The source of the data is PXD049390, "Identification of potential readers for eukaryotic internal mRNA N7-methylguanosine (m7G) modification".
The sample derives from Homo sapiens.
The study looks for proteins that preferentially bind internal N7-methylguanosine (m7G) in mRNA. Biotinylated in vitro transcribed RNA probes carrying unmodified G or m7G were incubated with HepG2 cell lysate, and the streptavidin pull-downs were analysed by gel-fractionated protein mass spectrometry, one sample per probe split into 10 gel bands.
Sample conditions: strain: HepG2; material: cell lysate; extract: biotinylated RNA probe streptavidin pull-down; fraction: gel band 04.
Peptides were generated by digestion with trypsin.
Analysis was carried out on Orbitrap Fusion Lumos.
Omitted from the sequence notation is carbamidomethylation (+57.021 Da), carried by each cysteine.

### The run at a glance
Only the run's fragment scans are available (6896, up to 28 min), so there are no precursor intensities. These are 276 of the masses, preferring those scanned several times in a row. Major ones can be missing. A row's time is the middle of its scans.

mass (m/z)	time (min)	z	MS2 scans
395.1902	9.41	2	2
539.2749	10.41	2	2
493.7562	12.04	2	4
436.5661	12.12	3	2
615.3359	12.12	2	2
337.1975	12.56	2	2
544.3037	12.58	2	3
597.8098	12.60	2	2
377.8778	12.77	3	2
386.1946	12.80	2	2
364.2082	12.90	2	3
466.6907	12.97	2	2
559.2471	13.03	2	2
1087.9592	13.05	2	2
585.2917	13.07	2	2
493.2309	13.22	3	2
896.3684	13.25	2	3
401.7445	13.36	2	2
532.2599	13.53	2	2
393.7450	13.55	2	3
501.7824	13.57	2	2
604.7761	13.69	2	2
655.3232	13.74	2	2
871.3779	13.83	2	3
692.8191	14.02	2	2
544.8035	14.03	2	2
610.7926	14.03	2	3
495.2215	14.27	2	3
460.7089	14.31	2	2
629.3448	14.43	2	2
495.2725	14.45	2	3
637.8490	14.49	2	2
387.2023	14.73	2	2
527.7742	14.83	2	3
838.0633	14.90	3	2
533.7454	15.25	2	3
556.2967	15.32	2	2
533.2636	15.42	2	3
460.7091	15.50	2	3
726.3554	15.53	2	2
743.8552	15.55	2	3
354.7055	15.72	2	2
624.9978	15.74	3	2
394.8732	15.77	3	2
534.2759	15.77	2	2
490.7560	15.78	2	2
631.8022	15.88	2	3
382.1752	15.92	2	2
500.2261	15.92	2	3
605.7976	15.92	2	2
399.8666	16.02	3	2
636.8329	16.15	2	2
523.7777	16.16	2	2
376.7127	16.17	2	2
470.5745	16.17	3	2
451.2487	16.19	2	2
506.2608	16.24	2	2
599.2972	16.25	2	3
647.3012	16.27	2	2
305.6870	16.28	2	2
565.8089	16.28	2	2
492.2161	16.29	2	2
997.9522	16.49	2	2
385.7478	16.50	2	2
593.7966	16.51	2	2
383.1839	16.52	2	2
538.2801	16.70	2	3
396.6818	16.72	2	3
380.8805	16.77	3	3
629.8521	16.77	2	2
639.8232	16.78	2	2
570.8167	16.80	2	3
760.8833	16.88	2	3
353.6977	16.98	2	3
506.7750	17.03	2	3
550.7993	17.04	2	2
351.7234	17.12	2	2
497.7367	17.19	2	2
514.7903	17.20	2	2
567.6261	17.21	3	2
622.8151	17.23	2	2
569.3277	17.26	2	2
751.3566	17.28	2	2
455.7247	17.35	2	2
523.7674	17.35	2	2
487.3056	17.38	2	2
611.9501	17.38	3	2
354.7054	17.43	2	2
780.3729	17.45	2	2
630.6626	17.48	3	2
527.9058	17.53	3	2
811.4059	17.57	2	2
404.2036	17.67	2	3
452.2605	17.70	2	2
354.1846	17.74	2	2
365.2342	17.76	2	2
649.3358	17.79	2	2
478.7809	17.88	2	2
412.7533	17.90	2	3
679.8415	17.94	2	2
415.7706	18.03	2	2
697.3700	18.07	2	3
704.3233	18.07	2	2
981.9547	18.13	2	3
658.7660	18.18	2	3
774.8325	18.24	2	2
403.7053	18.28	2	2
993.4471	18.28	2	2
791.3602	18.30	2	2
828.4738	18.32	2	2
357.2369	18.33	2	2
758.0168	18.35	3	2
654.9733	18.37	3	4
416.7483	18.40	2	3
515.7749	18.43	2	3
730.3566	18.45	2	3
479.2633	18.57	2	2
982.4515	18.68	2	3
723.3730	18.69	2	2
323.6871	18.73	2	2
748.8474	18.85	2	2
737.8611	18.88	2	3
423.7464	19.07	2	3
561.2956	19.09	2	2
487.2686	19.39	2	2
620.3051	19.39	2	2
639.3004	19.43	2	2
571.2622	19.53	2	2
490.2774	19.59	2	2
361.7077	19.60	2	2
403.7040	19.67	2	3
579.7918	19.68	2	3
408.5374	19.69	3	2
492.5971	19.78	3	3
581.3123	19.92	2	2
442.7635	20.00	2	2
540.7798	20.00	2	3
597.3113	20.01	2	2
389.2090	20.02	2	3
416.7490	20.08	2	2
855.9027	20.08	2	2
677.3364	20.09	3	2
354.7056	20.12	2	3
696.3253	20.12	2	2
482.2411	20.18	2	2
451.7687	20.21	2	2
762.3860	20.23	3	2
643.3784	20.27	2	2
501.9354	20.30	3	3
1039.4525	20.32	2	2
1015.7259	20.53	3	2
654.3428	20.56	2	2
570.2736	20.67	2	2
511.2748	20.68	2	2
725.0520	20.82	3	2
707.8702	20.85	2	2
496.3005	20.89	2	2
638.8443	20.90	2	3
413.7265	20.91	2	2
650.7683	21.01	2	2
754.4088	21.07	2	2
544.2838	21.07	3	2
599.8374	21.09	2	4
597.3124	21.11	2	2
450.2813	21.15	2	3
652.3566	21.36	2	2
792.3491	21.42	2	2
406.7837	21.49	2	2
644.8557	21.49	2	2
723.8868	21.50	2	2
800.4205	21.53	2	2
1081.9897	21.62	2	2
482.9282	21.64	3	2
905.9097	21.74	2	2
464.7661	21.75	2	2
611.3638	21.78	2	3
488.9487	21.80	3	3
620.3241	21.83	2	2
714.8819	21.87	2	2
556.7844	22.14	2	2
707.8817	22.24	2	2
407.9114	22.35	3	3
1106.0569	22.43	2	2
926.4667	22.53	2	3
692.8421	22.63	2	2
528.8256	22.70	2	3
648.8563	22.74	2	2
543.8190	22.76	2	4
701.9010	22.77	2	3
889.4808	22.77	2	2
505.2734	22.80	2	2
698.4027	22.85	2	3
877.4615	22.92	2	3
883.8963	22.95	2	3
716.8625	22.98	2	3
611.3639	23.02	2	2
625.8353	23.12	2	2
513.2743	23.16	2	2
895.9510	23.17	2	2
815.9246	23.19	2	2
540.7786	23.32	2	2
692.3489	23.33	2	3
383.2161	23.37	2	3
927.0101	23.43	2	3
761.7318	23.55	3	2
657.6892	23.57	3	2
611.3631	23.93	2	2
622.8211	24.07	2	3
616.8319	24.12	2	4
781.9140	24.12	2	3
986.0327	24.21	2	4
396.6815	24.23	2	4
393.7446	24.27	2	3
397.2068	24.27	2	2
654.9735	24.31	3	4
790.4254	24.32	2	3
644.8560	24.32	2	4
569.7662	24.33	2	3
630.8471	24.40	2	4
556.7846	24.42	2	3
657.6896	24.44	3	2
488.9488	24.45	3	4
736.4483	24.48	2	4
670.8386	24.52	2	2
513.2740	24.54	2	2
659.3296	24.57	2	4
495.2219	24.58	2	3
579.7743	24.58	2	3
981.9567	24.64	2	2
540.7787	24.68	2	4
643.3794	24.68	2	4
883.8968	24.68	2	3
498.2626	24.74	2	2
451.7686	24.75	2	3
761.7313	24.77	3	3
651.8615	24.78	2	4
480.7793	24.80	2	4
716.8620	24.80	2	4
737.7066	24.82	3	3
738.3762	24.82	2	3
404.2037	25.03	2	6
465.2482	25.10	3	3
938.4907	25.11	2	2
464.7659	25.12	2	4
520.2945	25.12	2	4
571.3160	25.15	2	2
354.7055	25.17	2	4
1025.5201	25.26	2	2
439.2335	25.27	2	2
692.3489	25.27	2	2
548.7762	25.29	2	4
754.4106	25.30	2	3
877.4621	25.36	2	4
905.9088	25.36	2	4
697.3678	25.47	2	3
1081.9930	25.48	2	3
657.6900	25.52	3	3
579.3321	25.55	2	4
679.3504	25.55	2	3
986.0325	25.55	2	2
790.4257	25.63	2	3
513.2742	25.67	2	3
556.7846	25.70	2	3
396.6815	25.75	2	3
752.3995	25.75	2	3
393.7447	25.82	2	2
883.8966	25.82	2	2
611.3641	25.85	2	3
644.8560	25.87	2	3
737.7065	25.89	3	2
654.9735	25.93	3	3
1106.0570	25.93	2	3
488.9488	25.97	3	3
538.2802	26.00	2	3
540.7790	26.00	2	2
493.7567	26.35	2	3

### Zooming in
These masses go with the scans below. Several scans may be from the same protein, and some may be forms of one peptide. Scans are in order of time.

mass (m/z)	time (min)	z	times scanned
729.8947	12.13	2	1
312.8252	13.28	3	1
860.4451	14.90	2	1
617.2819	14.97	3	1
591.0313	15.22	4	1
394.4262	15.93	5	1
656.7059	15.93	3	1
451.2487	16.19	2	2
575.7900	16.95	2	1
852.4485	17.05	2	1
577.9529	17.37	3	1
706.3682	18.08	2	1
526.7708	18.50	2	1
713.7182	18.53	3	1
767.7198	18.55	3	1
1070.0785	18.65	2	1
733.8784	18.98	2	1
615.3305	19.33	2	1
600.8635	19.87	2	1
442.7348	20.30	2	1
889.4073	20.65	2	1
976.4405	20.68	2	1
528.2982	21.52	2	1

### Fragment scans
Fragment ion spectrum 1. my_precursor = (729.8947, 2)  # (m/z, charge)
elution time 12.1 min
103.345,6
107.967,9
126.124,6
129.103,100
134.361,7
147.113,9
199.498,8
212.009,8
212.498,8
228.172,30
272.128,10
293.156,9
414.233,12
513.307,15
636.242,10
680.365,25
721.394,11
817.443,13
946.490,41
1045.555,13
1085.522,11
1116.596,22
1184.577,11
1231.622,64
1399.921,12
Labelled peaks:
| m/z | ion |
|---|---|
| 147.113 | y1 |
| 817.443 | y7 |
| 946.490 | y8 |
| 1045.555 | y9 |
| 1116.596 | y10 |
| 1231.622 | y11 |
| 680.365 | y12++ |
| 228.172 | b2 |
| 414.233 | b4 |
| 513.307 | b5 |
| 1085.522 | b10 |
| 1184.577 | b11 |
| 129.103 | y1-H2O |
| 721.394 | precursor-NH3++ |
Best match: VKDAVEQ[Deamidated]QGEVKK
How sure: possible
Next best: VKDAVEQQ[Deamidated]GEVKK (possible)
These differ only in where the modification sits.
Source protein: Cell growth-regulating nucleolar protein (LYAR, Q9NX58)

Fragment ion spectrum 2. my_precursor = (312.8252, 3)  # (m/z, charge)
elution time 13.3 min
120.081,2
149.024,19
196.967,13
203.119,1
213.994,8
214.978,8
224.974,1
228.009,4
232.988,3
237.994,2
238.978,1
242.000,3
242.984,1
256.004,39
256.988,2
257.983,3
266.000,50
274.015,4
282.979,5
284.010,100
Labelled peaks:
| m/z | ion |
|---|---|
| 120.081 | imm(F) |
Best match: TFMTHATK
How sure: possible
Source protein: Cleavage and polyadenylation specificity factor subunit 3 (CPSF3, Q9UKF6), if the peptide is right

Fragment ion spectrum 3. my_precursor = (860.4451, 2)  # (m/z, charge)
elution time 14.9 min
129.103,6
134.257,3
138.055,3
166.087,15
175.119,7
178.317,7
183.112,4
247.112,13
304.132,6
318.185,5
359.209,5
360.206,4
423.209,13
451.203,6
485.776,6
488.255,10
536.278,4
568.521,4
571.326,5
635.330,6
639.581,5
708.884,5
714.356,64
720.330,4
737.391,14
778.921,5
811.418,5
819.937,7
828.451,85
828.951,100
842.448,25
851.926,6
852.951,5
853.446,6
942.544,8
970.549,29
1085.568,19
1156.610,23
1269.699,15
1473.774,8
Labelled peaks:
| m/z | ion |
|---|---|
| 175.119 | y1 |
| 360.206 | y3 |
| 488.255 | y4 |
| 714.356 | y6 |
| 842.448 | y7 |
| 970.549 | y8 |
| 485.776 | y8++ |
| 1085.568 | y9 |
| 1156.610 | y10 |
| 1269.699 | y11 |
| 708.884 | y12++ |
| 1473.774 | y13 |
| 737.391 | y13++ |
| 247.112 | b2 |
| 304.132 | b3 |
| 451.203 | b4 |
| 635.330 | b6 |
| 183.112 | b2-CH4SO |
| 571.326 | b6-CH4SO |
| 942.544 | b9-CH4SO |
| 423.209 | a4 |
| 828.451 | precursor-CH4SO++ |
| 851.926 | precursor-NH3++ |
| 318.185 | internal GFL |
| 828.951 | precursor-CH4SO++ 13C |
Best match: VM[Oxidation]GFLADKKPEQGQR
How sure: confident
Source protein: Cleavage and polyadenylation specificity factor subunit 3 (CPSF3, Q9UKF6)

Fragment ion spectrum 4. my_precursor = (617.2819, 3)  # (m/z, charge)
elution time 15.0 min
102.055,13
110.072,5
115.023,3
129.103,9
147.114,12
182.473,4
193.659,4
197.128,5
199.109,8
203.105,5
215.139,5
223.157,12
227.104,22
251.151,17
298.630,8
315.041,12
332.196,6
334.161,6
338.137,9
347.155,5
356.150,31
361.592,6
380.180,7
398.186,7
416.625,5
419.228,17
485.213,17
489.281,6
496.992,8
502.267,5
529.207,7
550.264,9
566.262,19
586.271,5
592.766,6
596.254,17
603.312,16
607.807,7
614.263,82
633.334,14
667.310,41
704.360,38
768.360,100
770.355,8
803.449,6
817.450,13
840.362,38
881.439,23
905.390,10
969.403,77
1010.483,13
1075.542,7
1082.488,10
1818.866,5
Labelled peaks:
| m/z | ion |
|---|---|
| 147.114 | y1 |
| 332.196 | y3 |
| 419.228 | y4 |
| 566.262 | y5 |
| 667.310 | y6 |
| 334.161 | y6++ |
| 768.360 | y7 |
| 881.439 | y8 |
| 1010.483 | y9 |
| 251.151 | b2 |
| 398.186 | b3 |
| 485.213 | b4 |
| 614.263 | b5 |
| 840.362 | b7 |
| 969.403 | b8 |
| 1082.488 | b9 |
| 129.103 | y1-H2O |
| 502.267 | y5-CH4SO |
| 603.312 | y6-CH4SO |
| 704.360 | y7-CH4SO |
| 817.450 | y8-CH4SO |
| 380.180 | b3-H2O |
| 550.264 | b5-CH4SO |
| 596.254 | b5-H2O |
| 298.630 | b5-H2O++ |
| 347.155 | b6-H2O++ |
| 223.157 | a2 |
| 586.271 | a5 |
| 197.128 | internal IT-H2O |
| 199.109 | internal EP-CO |
| 203.105 | internal TT |
| 215.139 | internal IT |
| 227.104 | internal EP |
| 102.055 | imm(E) |
| 110.072 | imm(H) |
Best match: HIM[Oxidation]SEPEEITTM[Oxidation]SGQK
How sure: confident
Source protein: Cleavage and polyadenylation specificity factor subunit 3 (CPSF3, Q9UKF6)

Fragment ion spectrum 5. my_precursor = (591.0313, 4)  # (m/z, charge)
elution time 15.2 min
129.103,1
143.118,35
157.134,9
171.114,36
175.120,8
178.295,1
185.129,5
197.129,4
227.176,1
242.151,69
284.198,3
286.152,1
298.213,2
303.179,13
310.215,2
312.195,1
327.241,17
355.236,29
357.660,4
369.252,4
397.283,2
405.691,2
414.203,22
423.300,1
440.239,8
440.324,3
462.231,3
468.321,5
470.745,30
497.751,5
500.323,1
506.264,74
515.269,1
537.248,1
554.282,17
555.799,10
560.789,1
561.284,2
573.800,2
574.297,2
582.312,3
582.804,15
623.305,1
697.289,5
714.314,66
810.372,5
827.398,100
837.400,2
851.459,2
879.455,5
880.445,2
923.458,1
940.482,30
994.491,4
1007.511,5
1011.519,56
Labelled peaks:
| m/z | ion |
|---|---|
| 175.120 | y1 |
| 827.398 | b8 |
| 940.482 | b9 |
| 1011.519 | b10 |
| 810.372 | b8-NH3 |
| 923.458 | b9-NH3 |
| 994.491 | b10-NH3 |
Best match: QQEAVAAEIATEEEAGNM[Oxidation]AAVGR
How sure: possible
Source protein: Cilia- and flagella-associated protein 74 (CFAP74, Q9C0B2), if the peptide is right
Probable co-eluting peptide: AVAILCNHQR (2+), giving b2 171.114, b3 242.151, y2 303.179, b4 355.236, y3 440.239, b5 468.321, y4 554.282, y5 714.314, b8 879.455, b9 1007.511

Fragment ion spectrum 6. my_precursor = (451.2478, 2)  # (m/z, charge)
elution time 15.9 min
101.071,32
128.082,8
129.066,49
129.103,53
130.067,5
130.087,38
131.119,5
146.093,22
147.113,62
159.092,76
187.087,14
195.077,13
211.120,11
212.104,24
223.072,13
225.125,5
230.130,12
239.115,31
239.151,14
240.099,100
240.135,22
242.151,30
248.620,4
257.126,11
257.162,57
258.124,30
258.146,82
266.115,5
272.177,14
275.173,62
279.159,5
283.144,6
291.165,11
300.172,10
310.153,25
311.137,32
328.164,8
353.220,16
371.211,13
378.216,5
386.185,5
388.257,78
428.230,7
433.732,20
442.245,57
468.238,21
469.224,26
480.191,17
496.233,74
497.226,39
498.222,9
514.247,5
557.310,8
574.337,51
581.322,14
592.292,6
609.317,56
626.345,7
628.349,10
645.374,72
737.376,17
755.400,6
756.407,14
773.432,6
Labelled peaks:
| m/z | ion |
|---|---|
| 147.113 | y1 |
| 275.173 | y2 |
| 388.257 | y3 |
| 574.337 | y4 |
| 645.374 | y5 |
| 773.432 | y6 |
| 257.126 | b2 |
| 328.164 | b3 |
| 514.247 | b4 |
| 129.103 | y1-H2O |
| 130.087 | y1-NH3 |
| 257.162 | y2-H2O |
| 258.146 | y2-NH3 |
| 557.310 | y4-NH3 |
| 279.159 | y4-NH3++ |
| 628.349 | y5-NH3 |
| 756.407 | y6-NH3 |
| 239.115 | b2-H2O |
| 240.099 | b2-NH3 |
| 310.153 | b3-H2O |
| 311.137 | b3-NH3 |
| 496.233 | b4-H2O |
| 609.317 | b5-H2O |
| 737.376 | b6-H2O |
| 101.071 | a1 |
| 442.245 | precursor-H2O++ |
| 230.130 | internal AW-CO |
| 242.151 | internal IQ |
| 258.124 | internal AW |
| 272.177 | internal WI-CO |
| 300.172 | internal WI |
| 371.211 | internal AWI |
| 386.185 | internal QAW |
| 428.230 | internal WIQ |
| 159.092 | imm(W) |
Best match: QQAWIQK
How sure: confident
Source protein: Cell growth-regulating nucleolar protein (LYAR, Q9NX58)

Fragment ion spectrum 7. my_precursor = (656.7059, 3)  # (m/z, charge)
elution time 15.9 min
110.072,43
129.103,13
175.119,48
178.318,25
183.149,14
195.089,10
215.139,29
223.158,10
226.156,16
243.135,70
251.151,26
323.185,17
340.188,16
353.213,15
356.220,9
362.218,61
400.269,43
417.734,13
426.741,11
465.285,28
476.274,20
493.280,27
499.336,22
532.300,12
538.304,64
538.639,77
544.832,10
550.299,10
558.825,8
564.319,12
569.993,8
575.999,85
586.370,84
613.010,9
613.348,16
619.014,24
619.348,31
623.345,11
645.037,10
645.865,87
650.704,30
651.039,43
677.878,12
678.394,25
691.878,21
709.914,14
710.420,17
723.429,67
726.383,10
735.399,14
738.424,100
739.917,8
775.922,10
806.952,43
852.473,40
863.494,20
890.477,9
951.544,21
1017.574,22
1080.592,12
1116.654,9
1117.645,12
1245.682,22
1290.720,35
Labelled peaks:
| m/z | ion |
|---|---|
| 175.119 | y1 |
| 400.269 | y3 |
| 499.336 | y4 |
| 586.370 | y5 |
| 723.429 | y6 |
| 362.218 | y6++ |
| 852.473 | y7 |
| 426.741 | y7++ |
| 951.544 | y8 |
| 476.274 | y8++ |
| 1080.592 | y9 |
| 1290.720 | y11 |
| 645.865 | y11++ |
| 709.914 | y12++ |
| 738.424 | y13++ |
| 806.952 | y14++ |
| 538.304 | y14+++ |
| 863.494 | y15++ |
| 575.999 | y15+++ |
| 619.014 | y16+++ |
| 243.135 | b2 |
| 356.220 | b3 |
| 493.280 | b4 |
| 550.299 | b5 |
| 678.394 | b6 |
| 1017.574 | b9 |
| 1116.654 | b10 |
| 558.825 | b10++ |
| 1245.682 | b11 |
| 623.345 | b11++ |
| 691.878 | b12++ |
| 735.399 | b13++ |
| 353.213 | y6-H2O++ |
| 417.734 | y7-H2O++ |
| 726.383 | b13-H2O++ |
| 775.922 | b14-H2O++ |
| 215.139 | a2 |
| 465.285 | a4 |
| 650.704 | precursor-H2O+++ |
| 651.039 | precursor-NH3+++ |
| 195.089 | internal HG |
| 223.158 | internal LH-CO |
| 226.156 | internal KP |
| 251.151 | internal LH |
| 323.185 | internal HGK |
| 340.188 | internal PIE |
| 110.072 | imm(H) |
| 538.639 | y14+++ 13C |
| 619.348 | y16+++ 13C |
| 710.420 | y12++ 13C |
Best match: IELHGKPIEVEHSVPKR
How sure: confident
Source protein: Insulin-like growth factor 2 mRNA-binding protein 3 (IGF2BP3, O00425)

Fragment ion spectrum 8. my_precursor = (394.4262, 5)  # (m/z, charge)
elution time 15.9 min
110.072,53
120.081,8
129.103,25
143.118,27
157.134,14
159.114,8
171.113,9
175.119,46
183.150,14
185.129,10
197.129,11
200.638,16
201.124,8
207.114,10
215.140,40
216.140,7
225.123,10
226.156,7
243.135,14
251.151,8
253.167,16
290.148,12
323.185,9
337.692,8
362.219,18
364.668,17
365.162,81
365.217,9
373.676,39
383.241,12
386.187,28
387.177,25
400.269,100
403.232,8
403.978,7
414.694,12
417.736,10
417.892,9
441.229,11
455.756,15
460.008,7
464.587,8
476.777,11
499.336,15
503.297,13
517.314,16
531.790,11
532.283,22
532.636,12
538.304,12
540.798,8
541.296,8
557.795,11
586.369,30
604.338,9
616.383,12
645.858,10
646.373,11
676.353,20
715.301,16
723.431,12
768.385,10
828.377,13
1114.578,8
The same neutral mass as scan 7, at another charge and at about the same time. Recurring here: that scan's y1, y3, y4, y5, y6, y6++, y11++ and y14+++.
Labelled peaks:
| m/z | ion |
|---|---|
| 175.119 | y1 |
| 400.269 | y3 |
| 200.638 | y3++ |
| 499.336 | y4 |
| 586.369 | y5 |
| 723.431 | y6 |
| 362.219 | y6++ |
| 540.798 | y9++ |
| 645.858 | y11++ |
| 538.304 | y14+++ |
| 243.135 | b2 |
| 383.241 | y3-NH3 |
| 417.736 | y7-H2O++ |
| 531.790 | y9-H2O++ |
| 225.123 | b2-H2O |
| 215.140 | a2 |
| 197.129 | internal VP |
| 226.156 | internal KP |
| 251.151 | internal LH |
| 323.185 | internal HGK |
| 110.072 | imm(H) |
| 541.296 | y9++ 13C |
Best match: IELHGKPIEVEHSVPKR
How sure: confident
Source protein: Insulin-like growth factor 2 mRNA-binding protein 3 (IGF2BP3, O00425)

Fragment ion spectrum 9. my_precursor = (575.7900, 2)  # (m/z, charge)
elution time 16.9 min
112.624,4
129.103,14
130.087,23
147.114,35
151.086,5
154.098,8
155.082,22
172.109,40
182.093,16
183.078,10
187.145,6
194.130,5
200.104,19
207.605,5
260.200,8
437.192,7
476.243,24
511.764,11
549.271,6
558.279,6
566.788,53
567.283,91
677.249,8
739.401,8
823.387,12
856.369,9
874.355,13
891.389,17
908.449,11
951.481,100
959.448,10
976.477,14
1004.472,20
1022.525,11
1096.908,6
Labelled peaks:
| m/z | ion |
|---|---|
| 147.114 | y1 |
| 260.200 | y2 |
| 739.401 | y6 |
| 951.481 | y8 |
| 476.243 | y8++ |
| 1022.525 | y9 |
| 511.764 | y9++ |
| 200.104 | b2 |
| 677.249 | b6 |
| 891.389 | b8 |
| 1004.472 | b9 |
| 129.103 | y1-H2O |
| 130.087 | y1-NH3 |
| 182.093 | b2-H2O |
| 183.078 | b2-NH3 |
| 874.355 | b8-NH3 |
| 172.109 | a2 |
| 976.477 | a9 |
| 566.788 | precursor-H2O++ |
| 567.283 | precursor-NH3++ |
Best match: QAPDNEITIK with a sodium ion in place of a proton (+21.982 Da) (unlocalised)
How sure: probable
Source protein: Cell growth-regulating nucleolar protein (LYAR, Q9NX58)

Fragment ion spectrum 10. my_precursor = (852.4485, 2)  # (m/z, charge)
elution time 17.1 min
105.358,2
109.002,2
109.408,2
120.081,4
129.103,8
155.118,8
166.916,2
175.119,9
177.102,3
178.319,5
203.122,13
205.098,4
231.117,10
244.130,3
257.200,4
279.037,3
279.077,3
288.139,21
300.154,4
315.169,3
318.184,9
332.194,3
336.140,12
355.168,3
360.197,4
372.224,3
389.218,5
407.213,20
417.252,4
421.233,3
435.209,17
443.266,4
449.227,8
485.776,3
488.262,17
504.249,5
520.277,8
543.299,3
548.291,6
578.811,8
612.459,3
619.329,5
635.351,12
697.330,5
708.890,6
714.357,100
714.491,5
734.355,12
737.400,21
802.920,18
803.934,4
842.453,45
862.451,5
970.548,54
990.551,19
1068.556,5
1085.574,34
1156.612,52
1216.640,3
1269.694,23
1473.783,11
Against scan 3, this peptide measures about 15.99 Da lighter. The peaks in common include that scan's y8, y8++, y9, y10, y11, y12++, y13 and y13++. Shifted by that mass: that scan's b2 to 231.117, b3 to 288.139, b4 to 435.209, b6 to 619.329.
Labelled peaks:
| m/z | ion |
|---|---|
| 175.119 | y1 |
| 360.197 | y3 |
| 488.262 | y4 |
| 714.357 | y6 |
| 842.453 | y7 |
| 970.548 | y8 |
| 485.776 | y8++ |
| 1085.574 | y9 |
| 543.299 | y9++ |
| 1156.612 | y10 |
| 578.811 | y10++ |
| 1269.694 | y11 |
| 635.351 | y11++ |
| 708.890 | y12++ |
| 1473.783 | y13 |
| 737.400 | y13++ |
| 802.920 | y14++ |
| 231.117 | b2 |
| 288.139 | b3 |
| 435.209 | b4 |
| 548.291 | b5 |
| 619.329 | b6 |
| 734.355 | b7 |
| 862.451 | b8 |
| 990.551 | b9 |
| 1216.640 | b11 |
| 697.330 | y6-NH3 |
| 1068.556 | y9-NH3 |
| 203.122 | a2 |
| 407.213 | a4 |
| 177.102 | internal GF-CO |
| 205.098 | internal GF |
| 244.130 | internal DK |
| 257.200 | internal KK |
| 300.154 | internal LAD |
| 315.169 | internal ADK |
| 318.184 | internal GFL |
| 336.140 | internal MGF |
| 372.224 | internal DKK |
| 389.218 | internal GFLA |
| 443.266 | internal ADKK |
| 449.227 | internal MGFL |
| 120.081 | imm(F) |
Best match: VMGFLADKKPEQGQR
How sure: confident
Source protein: Cleavage and polyadenylation specificity factor subunit 3 (CPSF3, Q9UKF6)

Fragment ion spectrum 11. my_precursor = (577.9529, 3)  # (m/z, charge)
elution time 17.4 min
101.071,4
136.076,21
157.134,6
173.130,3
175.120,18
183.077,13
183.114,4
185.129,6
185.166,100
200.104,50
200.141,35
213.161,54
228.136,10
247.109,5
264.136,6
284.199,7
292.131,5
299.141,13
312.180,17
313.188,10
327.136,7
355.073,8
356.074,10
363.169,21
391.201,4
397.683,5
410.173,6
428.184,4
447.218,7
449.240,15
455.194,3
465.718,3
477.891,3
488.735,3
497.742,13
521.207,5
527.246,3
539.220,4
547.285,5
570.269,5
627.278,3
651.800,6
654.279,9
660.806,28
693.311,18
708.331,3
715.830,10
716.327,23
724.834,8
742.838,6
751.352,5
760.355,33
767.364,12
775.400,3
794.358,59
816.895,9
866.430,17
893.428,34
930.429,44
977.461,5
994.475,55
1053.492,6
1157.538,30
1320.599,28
Labelled peaks:
| m/z | ion |
|---|---|
| 175.120 | y1 |
| 312.180 | y2 |
| 449.240 | y3 |
| 693.311 | y5 |
| 794.358 | y6 |
| 397.683 | y6++ |
| 893.428 | y7 |
| 447.218 | y7++ |
| 994.475 | y8 |
| 497.742 | y8++ |
| 1157.538 | y9 |
| 1320.599 | y10 |
| 660.806 | y10++ |
| 724.834 | y11++ |
| 760.355 | y12++ |
| 816.895 | y13++ |
| 213.161 | b2 |
| 284.199 | b3 |
| 488.735 | y8-H2O++ |
| 570.269 | y9-H2O++ |
| 651.800 | y10-H2O++ |
| 715.830 | y11-H2O++ |
| 716.327 | y11-NH3++ |
| 751.352 | y12-H2O++ |
| 185.166 | a2 |
| 866.430 | precursor++ |
| 157.134 | internal LA-CO |
| 185.129 | internal LA |
| 200.104 | internal AQ |
| 264.136 | internal QY-CO |
| 292.131 | internal QY |
| 299.141 | internal YY-CO |
| 313.188 | internal LAQ |
| 327.136 | internal YY |
| 363.169 | internal AQY |
| 410.173 | internal YYT-H2O |
| 428.184 | internal YYT |
| 455.194 | internal QYY |
| 101.071 | imm(Q) |
| 136.076 | imm(Y) |
Best match: VLAQYYTVTDEHHR
How sure: confident
Source protein: Cell growth-regulating nucleolar protein (LYAR, Q9NX58)

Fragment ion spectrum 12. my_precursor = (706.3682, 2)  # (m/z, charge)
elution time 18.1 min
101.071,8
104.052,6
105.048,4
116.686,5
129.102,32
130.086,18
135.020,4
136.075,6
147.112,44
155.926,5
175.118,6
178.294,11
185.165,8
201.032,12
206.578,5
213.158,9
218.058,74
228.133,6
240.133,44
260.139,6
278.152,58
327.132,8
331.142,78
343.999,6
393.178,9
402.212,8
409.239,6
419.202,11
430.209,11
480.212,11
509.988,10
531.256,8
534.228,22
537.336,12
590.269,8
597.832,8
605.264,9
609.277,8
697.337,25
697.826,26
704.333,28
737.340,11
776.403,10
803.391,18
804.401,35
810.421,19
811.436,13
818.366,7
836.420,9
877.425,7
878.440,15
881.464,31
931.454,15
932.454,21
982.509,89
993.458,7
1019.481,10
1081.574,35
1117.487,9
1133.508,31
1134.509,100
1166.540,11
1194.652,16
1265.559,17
Labelled peaks:
| m/z | ion |
|---|---|
| 147.112 | y1 |
| 409.239 | y3 |
| 537.336 | y4 |
| 810.421 | y7 |
| 881.464 | y8 |
| 982.509 | y9 |
| 1081.574 | y10 |
| 1194.652 | y11 |
| 597.832 | y11++ |
| 218.058 | b2 |
| 331.142 | b3 |
| 430.209 | b4 |
| 531.256 | b5 |
| 1166.540 | b11 |
| 129.102 | y1-H2O |
| 130.086 | y1-NH3 |
| 402.212 | a4 |
| 136.075 | imm(Y) |
Best match: GCLVTASADKYVK
How sure: confident
Source protein: Periodic tryptophan protein 1 homolog (PWP1, Q13610)
Probable co-eluting peptide: RFDDAVVQSDMK (2+), giving y2 278.152, y3 393.178, b3 419.202, b4 534.228, b5 605.264, b6 704.333, b7 803.391, b8 931.454, b10 1133.508

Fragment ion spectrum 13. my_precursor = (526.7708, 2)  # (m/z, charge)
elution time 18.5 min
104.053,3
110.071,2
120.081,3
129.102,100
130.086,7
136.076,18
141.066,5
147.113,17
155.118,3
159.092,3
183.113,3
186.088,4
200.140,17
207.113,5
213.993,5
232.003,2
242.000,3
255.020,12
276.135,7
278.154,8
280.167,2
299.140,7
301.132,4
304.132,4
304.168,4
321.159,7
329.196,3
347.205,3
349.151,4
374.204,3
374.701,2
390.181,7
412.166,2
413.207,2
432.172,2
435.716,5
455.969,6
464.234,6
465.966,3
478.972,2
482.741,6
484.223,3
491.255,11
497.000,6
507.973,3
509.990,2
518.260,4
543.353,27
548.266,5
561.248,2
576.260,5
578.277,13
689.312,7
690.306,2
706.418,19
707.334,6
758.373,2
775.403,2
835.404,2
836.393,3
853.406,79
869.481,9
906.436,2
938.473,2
Labelled peaks:
| m/z | ion |
|---|---|
| 147.113 | y1 |
| 278.154 | y2 |
| 464.234 | y3 |
| 578.277 | y4 |
| 853.406 | y6 |
| 491.255 | y7++ |
| 200.140 | b2 |
| 347.205 | b3 |
| 906.436 | b7 |
| 129.102 | y1-H2O |
| 130.086 | y1-NH3 |
| 561.248 | y4-NH3 |
| 689.312 | y5-NH3 |
| 482.741 | y7-NH3++ |
| 183.113 | b2-NH3 |
| 329.196 | b3-H2O |
| 758.373 | b6-NH3 |
| 518.260 | precursor-NH3++ |
| 390.181 | internal FQN |
| 432.172 | internal NWM |
| 576.260 | internal FQNW |
| 104.053 | imm(M) |
| 120.081 | imm(F) |
| 159.092 | imm(W) |
Best match: AKFQNWMK
How sure: confident
Source protein: Cell growth-regulating nucleolar protein (LYAR, Q9NX58)

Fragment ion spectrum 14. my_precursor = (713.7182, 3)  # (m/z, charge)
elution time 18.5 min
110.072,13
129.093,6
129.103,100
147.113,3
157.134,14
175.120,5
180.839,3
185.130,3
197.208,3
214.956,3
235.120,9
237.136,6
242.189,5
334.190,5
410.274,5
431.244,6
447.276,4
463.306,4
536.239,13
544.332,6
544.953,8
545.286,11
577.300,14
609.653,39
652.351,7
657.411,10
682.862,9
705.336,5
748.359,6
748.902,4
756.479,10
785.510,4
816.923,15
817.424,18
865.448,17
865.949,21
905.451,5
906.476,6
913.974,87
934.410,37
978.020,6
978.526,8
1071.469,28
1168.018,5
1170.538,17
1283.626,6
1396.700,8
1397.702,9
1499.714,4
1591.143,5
Labelled peaks:
| m/z | ion |
|---|---|
| 175.120 | y1 |
| 934.410 | y8 |
| 1071.469 | y9 |
| 536.239 | y9++ |
| 1170.538 | y10 |
| 1283.626 | y11 |
| 1396.700 | y12 |
| 816.923 | y14++ |
| 865.448 | y15++ |
| 913.974 | y16++ |
| 609.653 | y16+++ |
| 978.020 | y17++ |
| 652.351 | y17+++ |
| 185.130 | b2 |
| 410.274 | b4 |
| 157.134 | a2 |
| 235.120 | internal PH |
| 237.136 | internal HV |
| 242.189 | internal LK |
| 334.190 | internal PHV |
| 431.244 | internal PPHV |
| 447.276 | internal PHVI |
| 463.306 | internal HVIL |
| 657.411 | internal PPHVIL |
| 110.072 | imm(H) |
| 817.424 | y14++ 13C |
| 865.949 | y15++ 13C |
| 978.526 | y17++ 13C |
| 1397.702 | y12 13C |
Best match: ALKPPHVILVHGEQNEMAR
How sure: confident
Source protein: Cleavage and polyadenylation specificity factor subunit 3 (CPSF3, Q9UKF6)

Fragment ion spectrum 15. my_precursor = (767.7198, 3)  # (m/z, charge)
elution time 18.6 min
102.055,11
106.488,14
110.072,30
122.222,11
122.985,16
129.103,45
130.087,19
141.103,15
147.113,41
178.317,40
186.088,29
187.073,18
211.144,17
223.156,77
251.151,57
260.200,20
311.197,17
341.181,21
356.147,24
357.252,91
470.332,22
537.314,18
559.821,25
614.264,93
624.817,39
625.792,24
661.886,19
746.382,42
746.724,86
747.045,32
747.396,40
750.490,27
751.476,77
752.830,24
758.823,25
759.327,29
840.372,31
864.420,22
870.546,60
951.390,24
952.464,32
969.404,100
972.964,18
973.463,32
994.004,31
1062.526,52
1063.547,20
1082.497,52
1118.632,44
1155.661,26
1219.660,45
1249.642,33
Compared with scan 4, the neutral mass is about 451.31 Da heavier. The peaks in common include scan 4's b2, b5, b7, b8, b9 and y1. Moved by the same mass, divided by the ion's charge: that scan's y4 to 870.546 (y8 here), y6 to 1118.632 (y10 here), y6++ to 559.821 (y10++ here), y7 to 1219.660 (y11 here).
Labelled peaks:
| m/z | ion |
|---|---|
| 147.113 | y1 |
| 260.200 | y2 |
| 357.252 | y3 |
| 470.332 | y4 |
| 870.546 | y8 |
| 1118.632 | y10 |
| 559.821 | y10++ |
| 1219.660 | y11 |
| 251.151 | b2 |
| 614.264 | b5 |
| 840.372 | b7 |
| 969.404 | b8 |
| 1082.497 | b9 |
| 972.964 | b17++ |
| 129.103 | y1-H2O |
| 130.087 | y1-NH3 |
| 951.390 | b8-H2O |
| 223.156 | a2 |
| 186.088 | internal GQ |
| 211.144 | internal LP |
| 356.147 | internal EPE |
| 102.055 | imm(E) |
| 110.072 | imm(H) |
| 973.463 | b17++ 13C |
Best match: HIM[Oxidation]SEPEEITTM[Oxidation]SGQKLPLK
How sure: confident
Source protein: Cleavage and polyadenylation specificity factor subunit 3 (CPSF3, Q9UKF6)

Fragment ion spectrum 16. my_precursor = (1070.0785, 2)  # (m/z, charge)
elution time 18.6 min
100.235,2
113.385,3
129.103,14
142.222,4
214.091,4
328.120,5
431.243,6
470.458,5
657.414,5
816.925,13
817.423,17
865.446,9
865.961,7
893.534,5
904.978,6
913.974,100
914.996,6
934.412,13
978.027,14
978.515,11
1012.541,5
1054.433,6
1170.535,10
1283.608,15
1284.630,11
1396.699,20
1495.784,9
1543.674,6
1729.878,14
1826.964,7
Same neutral mass as scan 14, in a different charge state and at about the same time. Shared peaks include scan 14's y8, y10, y11, y12, y14++, y15++, y16++ and y17++.
Labelled peaks:
| m/z | ion |
|---|---|
| 934.412 | y8 |
| 1170.535 | y10 |
| 1283.608 | y11 |
| 1396.699 | y12 |
| 1495.784 | y13 |
| 816.925 | y14++ |
| 1729.878 | y15 |
| 865.446 | y15++ |
| 1826.964 | y16 |
| 913.974 | y16++ |
| 978.027 | y17++ |
| 1054.433 | y9-NH3 |
| 904.978 | y16-H2O++ |
| 431.243 | internal PPHV |
| 657.414 | internal PPHVIL |
| 817.423 | y14++ 13C |
Best match: ALKPPHVILVHGEQNEMAR
How sure: confident
Source protein: Cleavage and polyadenylation specificity factor subunit 3 (CPSF3, Q9UKF6)

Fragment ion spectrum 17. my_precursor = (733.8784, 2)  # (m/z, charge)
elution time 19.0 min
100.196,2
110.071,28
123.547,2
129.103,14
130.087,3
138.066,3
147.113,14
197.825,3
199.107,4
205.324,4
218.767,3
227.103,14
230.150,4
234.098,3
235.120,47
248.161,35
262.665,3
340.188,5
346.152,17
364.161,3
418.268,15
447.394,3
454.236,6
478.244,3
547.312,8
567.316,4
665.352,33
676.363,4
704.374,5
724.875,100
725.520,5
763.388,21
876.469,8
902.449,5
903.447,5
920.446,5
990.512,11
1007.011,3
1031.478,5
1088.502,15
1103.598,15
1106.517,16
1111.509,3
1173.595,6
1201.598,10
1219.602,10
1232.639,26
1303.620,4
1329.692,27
Labelled peaks:
| m/z | ion |
|---|---|
| 147.113 | y1 |
| 248.161 | y2 |
| 418.268 | y4 |
| 547.312 | y5 |
| 763.388 | y7 |
| 876.469 | y8 |
| 990.512 | y9 |
| 1103.598 | y10 |
| 1232.639 | y11 |
| 1329.692 | y12 |
| 665.352 | y12++ |
| 235.120 | b2 |
| 364.161 | b3 |
| 704.374 | b6 |
| 920.446 | b8 |
| 1106.517 | b10 |
| 1219.602 | b11 |
| 129.103 | y1-H2O |
| 130.087 | y1-NH3 |
| 230.150 | y2-H2O |
| 346.152 | b3-H2O |
| 902.449 | b8-H2O |
| 1031.478 | b9-H2O |
| 1088.502 | b10-H2O |
| 1201.598 | b11-H2O |
| 1303.620 | b12-NH3 |
| 724.875 | precursor-H2O++ |
| 199.107 | internal PE-CO |
| 227.103 | internal PE |
| 340.188 | internal PEL |
| 567.316 | internal PELNI |
| 110.071 | imm(H) |
| 903.447 | b8-H2O 13C |
Best match: HPELNISEEGITK
How sure: confident
Source protein: Nucleolar transcription factor 1 (UBTF, P17480)

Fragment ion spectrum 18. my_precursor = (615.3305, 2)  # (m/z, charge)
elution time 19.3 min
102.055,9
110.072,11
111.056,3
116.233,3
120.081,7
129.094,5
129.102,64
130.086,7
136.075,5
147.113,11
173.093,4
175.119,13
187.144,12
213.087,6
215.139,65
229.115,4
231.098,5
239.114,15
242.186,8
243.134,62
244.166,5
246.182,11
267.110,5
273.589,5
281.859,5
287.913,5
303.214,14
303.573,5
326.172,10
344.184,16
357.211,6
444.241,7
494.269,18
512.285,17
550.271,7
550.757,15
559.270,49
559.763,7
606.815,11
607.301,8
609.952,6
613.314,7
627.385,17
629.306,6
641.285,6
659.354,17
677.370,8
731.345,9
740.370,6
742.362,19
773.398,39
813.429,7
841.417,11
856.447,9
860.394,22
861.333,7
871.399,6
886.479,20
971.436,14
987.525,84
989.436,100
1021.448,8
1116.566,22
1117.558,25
Labelled peaks:
| m/z | ion |
|---|---|
| 147.113 | y1 |
| 246.182 | y2 |
| 512.285 | y4 |
| 659.354 | y5 |
| 773.398 | y6 |
| 886.479 | y7 |
| 987.525 | y8 |
| 494.269 | y8++ |
| 1116.566 | y9 |
| 243.134 | b2 |
| 344.184 | b3 |
| 129.102 | y1-H2O |
| 130.086 | y1-NH3 |
| 357.211 | y3-H2O |
| 550.271 | y9-NH3++ |
| 326.172 | b3-H2O |
| 215.139 | a2 |
| 606.815 | precursor-NH3++ |
| 213.087 | internal ET-H2O |
| 231.098 | internal ET |
| 239.114 | internal HE-CO |
| 267.110 | internal HE |
| 102.055 | imm(E) |
| 110.072 | imm(H) |
| 120.081 | imm(F) |
Best match: IETINFHEVK
How sure: confident
Source protein: Cleavage and polyadenylation specificity factor subunit 3 (CPSF3, Q9UKF6)

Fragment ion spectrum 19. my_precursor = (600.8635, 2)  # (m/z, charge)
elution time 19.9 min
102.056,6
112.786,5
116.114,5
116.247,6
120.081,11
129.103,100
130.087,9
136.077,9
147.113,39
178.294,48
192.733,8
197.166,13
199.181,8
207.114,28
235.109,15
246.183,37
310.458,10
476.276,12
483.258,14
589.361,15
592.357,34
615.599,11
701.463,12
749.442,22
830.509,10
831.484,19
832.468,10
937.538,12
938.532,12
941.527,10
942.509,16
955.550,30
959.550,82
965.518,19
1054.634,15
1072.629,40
Labelled peaks:
| m/z | ion |
|---|---|
| 147.113 | y1 |
| 246.183 | y2 |
| 476.276 | y4 |
| 589.361 | y5 |
| 831.484 | y7 |
| 959.550 | y8 |
| 1072.629 | y9 |
| 955.550 | b8 |
| 1054.634 | b9 |
| 129.103 | y1-H2O |
| 130.087 | y1-NH3 |
| 941.527 | y8-H2O |
| 942.509 | y8-NH3 |
| 937.538 | b8-H2O |
| 938.532 | b8-NH3 |
| 592.357 | precursor-NH3++ |
| 102.056 | imm(E) |
Best match: KIQEILTQ[Deamidated]VK
How sure: confident
Source protein: Insulin-like growth factor 2 mRNA-binding protein 3 (IGF2BP3, O00425)

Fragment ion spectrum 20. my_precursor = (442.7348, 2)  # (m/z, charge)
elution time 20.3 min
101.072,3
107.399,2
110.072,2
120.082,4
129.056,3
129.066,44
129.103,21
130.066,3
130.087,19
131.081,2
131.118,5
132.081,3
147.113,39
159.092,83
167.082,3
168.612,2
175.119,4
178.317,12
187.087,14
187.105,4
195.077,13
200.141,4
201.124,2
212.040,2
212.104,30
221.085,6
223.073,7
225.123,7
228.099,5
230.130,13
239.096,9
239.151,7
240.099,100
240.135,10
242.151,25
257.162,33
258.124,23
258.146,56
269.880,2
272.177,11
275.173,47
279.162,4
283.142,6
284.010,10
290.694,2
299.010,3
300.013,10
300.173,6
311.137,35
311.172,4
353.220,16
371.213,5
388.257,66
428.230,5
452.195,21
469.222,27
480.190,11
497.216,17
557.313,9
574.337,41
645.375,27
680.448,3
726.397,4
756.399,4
Relative to scan 6, the neutral mass is about 17.03 Da lighter. Recurring here: that scan's y1, y2, y3, y4 and y5. Shifted by that mass: that scan's b2 to 240.099, b3 to 311.137, b4 to 497.216.
Labelled peaks:
| m/z | ion |
|---|---|
| 147.113 | y1 |
| 275.173 | y2 |
| 388.257 | y3 |
| 574.337 | y4 |
| 645.375 | y5 |
| 240.099 | b2 |
| 311.137 | b3 |
| 497.216 | b4 |
| 129.103 | y1-H2O |
| 130.087 | y1-NH3 |
| 257.162 | y2-H2O |
| 258.146 | y2-NH3 |
| 557.313 | y4-NH3 |
| 279.162 | y4-NH3++ |
| 223.073 | b2-NH3 |
| 480.190 | b4-NH3 |
| 212.104 | a2 |
| 283.142 | a3 |
| 469.222 | a4 |
| 230.130 | internal AW-CO |
| 242.151 | internal IQ |
| 258.124 | internal AW |
| 272.177 | internal WI-CO |
| 300.173 | internal WI |
| 428.230 | internal WIQ |
| 101.072 | imm(Q) |
| 159.092 | imm(W) |
Best match: [Gln->pyro-Glu]-QQAWIQK
How sure: confident
Source protein: Cell growth-regulating nucleolar protein (LYAR, Q9NX58)

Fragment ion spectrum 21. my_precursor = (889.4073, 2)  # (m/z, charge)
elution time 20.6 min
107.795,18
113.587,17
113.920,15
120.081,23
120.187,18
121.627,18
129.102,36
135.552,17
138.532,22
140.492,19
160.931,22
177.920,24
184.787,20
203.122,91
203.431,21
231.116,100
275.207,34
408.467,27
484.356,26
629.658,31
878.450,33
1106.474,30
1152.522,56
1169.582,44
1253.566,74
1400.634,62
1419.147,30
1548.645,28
Labelled peaks:
| m/z | ion |
|---|---|
| 275.207 | y2 |
| 878.450 | y8 |
| 1152.522 | y10 |
| 1253.566 | y11 |
| 1400.634 | y12 |
| 231.116 | b2 |
| 129.102 | y1-H2O |
| 203.122 | a2 |
| 120.081 | imm(F) |
Best match: MVFFTCNACGESVKK
How sure: probable
Source protein: Cell growth-regulating nucleolar protein (LYAR, Q9NX58)

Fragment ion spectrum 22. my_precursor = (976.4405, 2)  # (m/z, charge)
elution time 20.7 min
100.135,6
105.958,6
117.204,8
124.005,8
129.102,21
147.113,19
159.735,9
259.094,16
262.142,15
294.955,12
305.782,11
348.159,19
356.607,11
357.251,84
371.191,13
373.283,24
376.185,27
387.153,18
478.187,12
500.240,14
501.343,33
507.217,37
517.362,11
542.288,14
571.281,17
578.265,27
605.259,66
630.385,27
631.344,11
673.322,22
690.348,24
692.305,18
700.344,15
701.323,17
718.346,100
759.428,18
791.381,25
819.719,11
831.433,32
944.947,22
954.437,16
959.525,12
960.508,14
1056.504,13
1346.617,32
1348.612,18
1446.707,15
Labelled peaks:
| m/z | ion |
|---|---|
| 147.113 | y1 |
| 262.142 | y2 |
| 376.185 | y3 |
| 507.217 | y4 |
| 578.265 | y5 |
| 692.305 | y6 |
| 791.381 | y7 |
| 954.437 | y8 |
| 1346.617 | y11 |
| 129.102 | y1-H2O |
Best match: KCM[Oxidation]AVYQTYVNAMNDK
How sure: confident
Source protein: Cleavage and polyadenylation specificity factor subunit 3 (CPSF3, Q9UKF6)

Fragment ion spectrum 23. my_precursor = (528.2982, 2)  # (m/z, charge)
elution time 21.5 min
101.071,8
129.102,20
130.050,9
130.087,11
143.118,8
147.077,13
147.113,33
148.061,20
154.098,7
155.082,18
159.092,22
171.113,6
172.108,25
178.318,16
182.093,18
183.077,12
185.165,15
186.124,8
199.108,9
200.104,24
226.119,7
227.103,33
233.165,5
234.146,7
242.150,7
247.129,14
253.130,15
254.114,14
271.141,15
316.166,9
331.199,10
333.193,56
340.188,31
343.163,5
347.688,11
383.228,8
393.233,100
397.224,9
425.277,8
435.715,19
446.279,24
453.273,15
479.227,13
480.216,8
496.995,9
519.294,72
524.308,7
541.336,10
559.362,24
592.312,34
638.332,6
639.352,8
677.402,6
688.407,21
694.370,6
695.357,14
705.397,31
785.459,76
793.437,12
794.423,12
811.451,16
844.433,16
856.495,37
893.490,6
Labelled peaks:
| m/z | ion |
|---|---|
| 147.113 | y1 |
| 333.193 | y2 |
| 446.279 | y3 |
| 559.362 | y4 |
| 688.407 | y5 |
| 785.459 | y6 |
| 393.233 | y6++ |
| 856.495 | y7 |
| 200.104 | b2 |
| 271.141 | b3 |
| 129.102 | y1-H2O |
| 130.087 | y1-NH3 |
| 316.166 | y2-NH3 |
| 182.093 | b2-H2O |
| 183.077 | b2-NH3 |
| 253.130 | b3-H2O |
| 254.114 | b3-NH3 |
| 479.227 | b5-H2O |
| 480.216 | b5-NH3 |
| 592.312 | b6-H2O |
| 705.397 | b7-H2O |
| 101.071 | a1 |
| 172.108 | a2 |
| 519.294 | precursor-H2O++ |
| 199.108 | internal PE-CO |
| 227.103 | internal PE |
| 340.188 | internal PEI |
| 453.273 | internal PEII |
| 639.352 | internal PEIIW |
| 159.092 | imm(W) |
Best match: QAAPEIIWK
How sure: confident
Source protein: TATA box-binding protein-associated factor RNA polymerase I subunit A (TAF1A, Q15573)

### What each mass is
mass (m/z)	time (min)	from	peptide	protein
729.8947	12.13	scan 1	VKDAVEQ[Deamidated]QGEVKK (site uncertain)	LYAR
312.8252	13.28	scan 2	TFMTHATK (uncertain)	CPSF3, if the peptide is right
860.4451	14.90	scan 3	VM[Oxidation]GFLADKKPEQGQR	CPSF3
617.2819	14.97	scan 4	HIM[Oxidation]SEPEEITTM[Oxidation]SGQK	CPSF3
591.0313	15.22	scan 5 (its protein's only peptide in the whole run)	QQEAVAAEIATEEEAGNM[Oxidation]AAVGR (uncertain)	CFAP74, if the peptide is right (rests on one peptide)
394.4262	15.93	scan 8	IELHGKPIEVEHSVPKR	IGF2BP3
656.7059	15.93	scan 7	IELHGKPIEVEHSVPKR	IGF2BP3
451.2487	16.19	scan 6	QQAWIQK	LYAR
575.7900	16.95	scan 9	QAPDNEITIK, carrying a sodium ion in place of a proton (+21.982 Da) at an undetermined site	LYAR
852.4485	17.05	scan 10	VMGFLADKKPEQGQR	CPSF3
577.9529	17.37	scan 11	VLAQYYTVTDEHHR	LYAR
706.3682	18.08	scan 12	GCLVTASADKYVK	PWP1
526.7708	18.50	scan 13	AKFQNWMK	LYAR
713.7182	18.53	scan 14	ALKPPHVILVHGEQNEMAR	CPSF3
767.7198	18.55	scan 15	HIM[Oxidation]SEPEEITTM[Oxidation]SGQKLPLK	CPSF3
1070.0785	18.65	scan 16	ALKPPHVILVHGEQNEMAR	CPSF3
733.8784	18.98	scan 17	HPELNISEEGITK	UBTF
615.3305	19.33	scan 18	IETINFHEVK	CPSF3
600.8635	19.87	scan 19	KIQEILTQ[Deamidated]VK	IGF2BP3
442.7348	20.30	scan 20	[Gln->pyro-Glu]-QQAWIQK	LYAR
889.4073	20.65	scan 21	MVFFTCNACGESVKK	LYAR
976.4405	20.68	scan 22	KCM[Oxidation]AVYQTYVNAMNDK	CPSF3
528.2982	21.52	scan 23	QAAPEIIWK	TAF1A

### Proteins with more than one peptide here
- Scans 1, 6, 9, 11, 13, 20 and 21: 6 peptides of Cell growth-regulating nucleolar protein (LYAR, Q9NX58). These scans cover residues 1-15, 74-80, 112-119, 174-186, 321-330 and 336-349 of its 379 residues.
- Scans 3, 4, 10, 14, 15, 16, 18 and 22: 6 peptides of Cleavage and polyadenylation specificity factor subunit 3 (CPSF3, Q9UKF6). These scans cover residues 135-144, 277-292, 366-385, 408-426 and 466-480 of its 684 residues. Scan 2 may belong here too.
- Scans 7, 8 and 19: 2 peptides of Insulin-like growth factor 2 mRNA-binding protein 3 (IGF2BP3, O00425). These scans cover residues 61-77 and 552-561 of its 579 residues.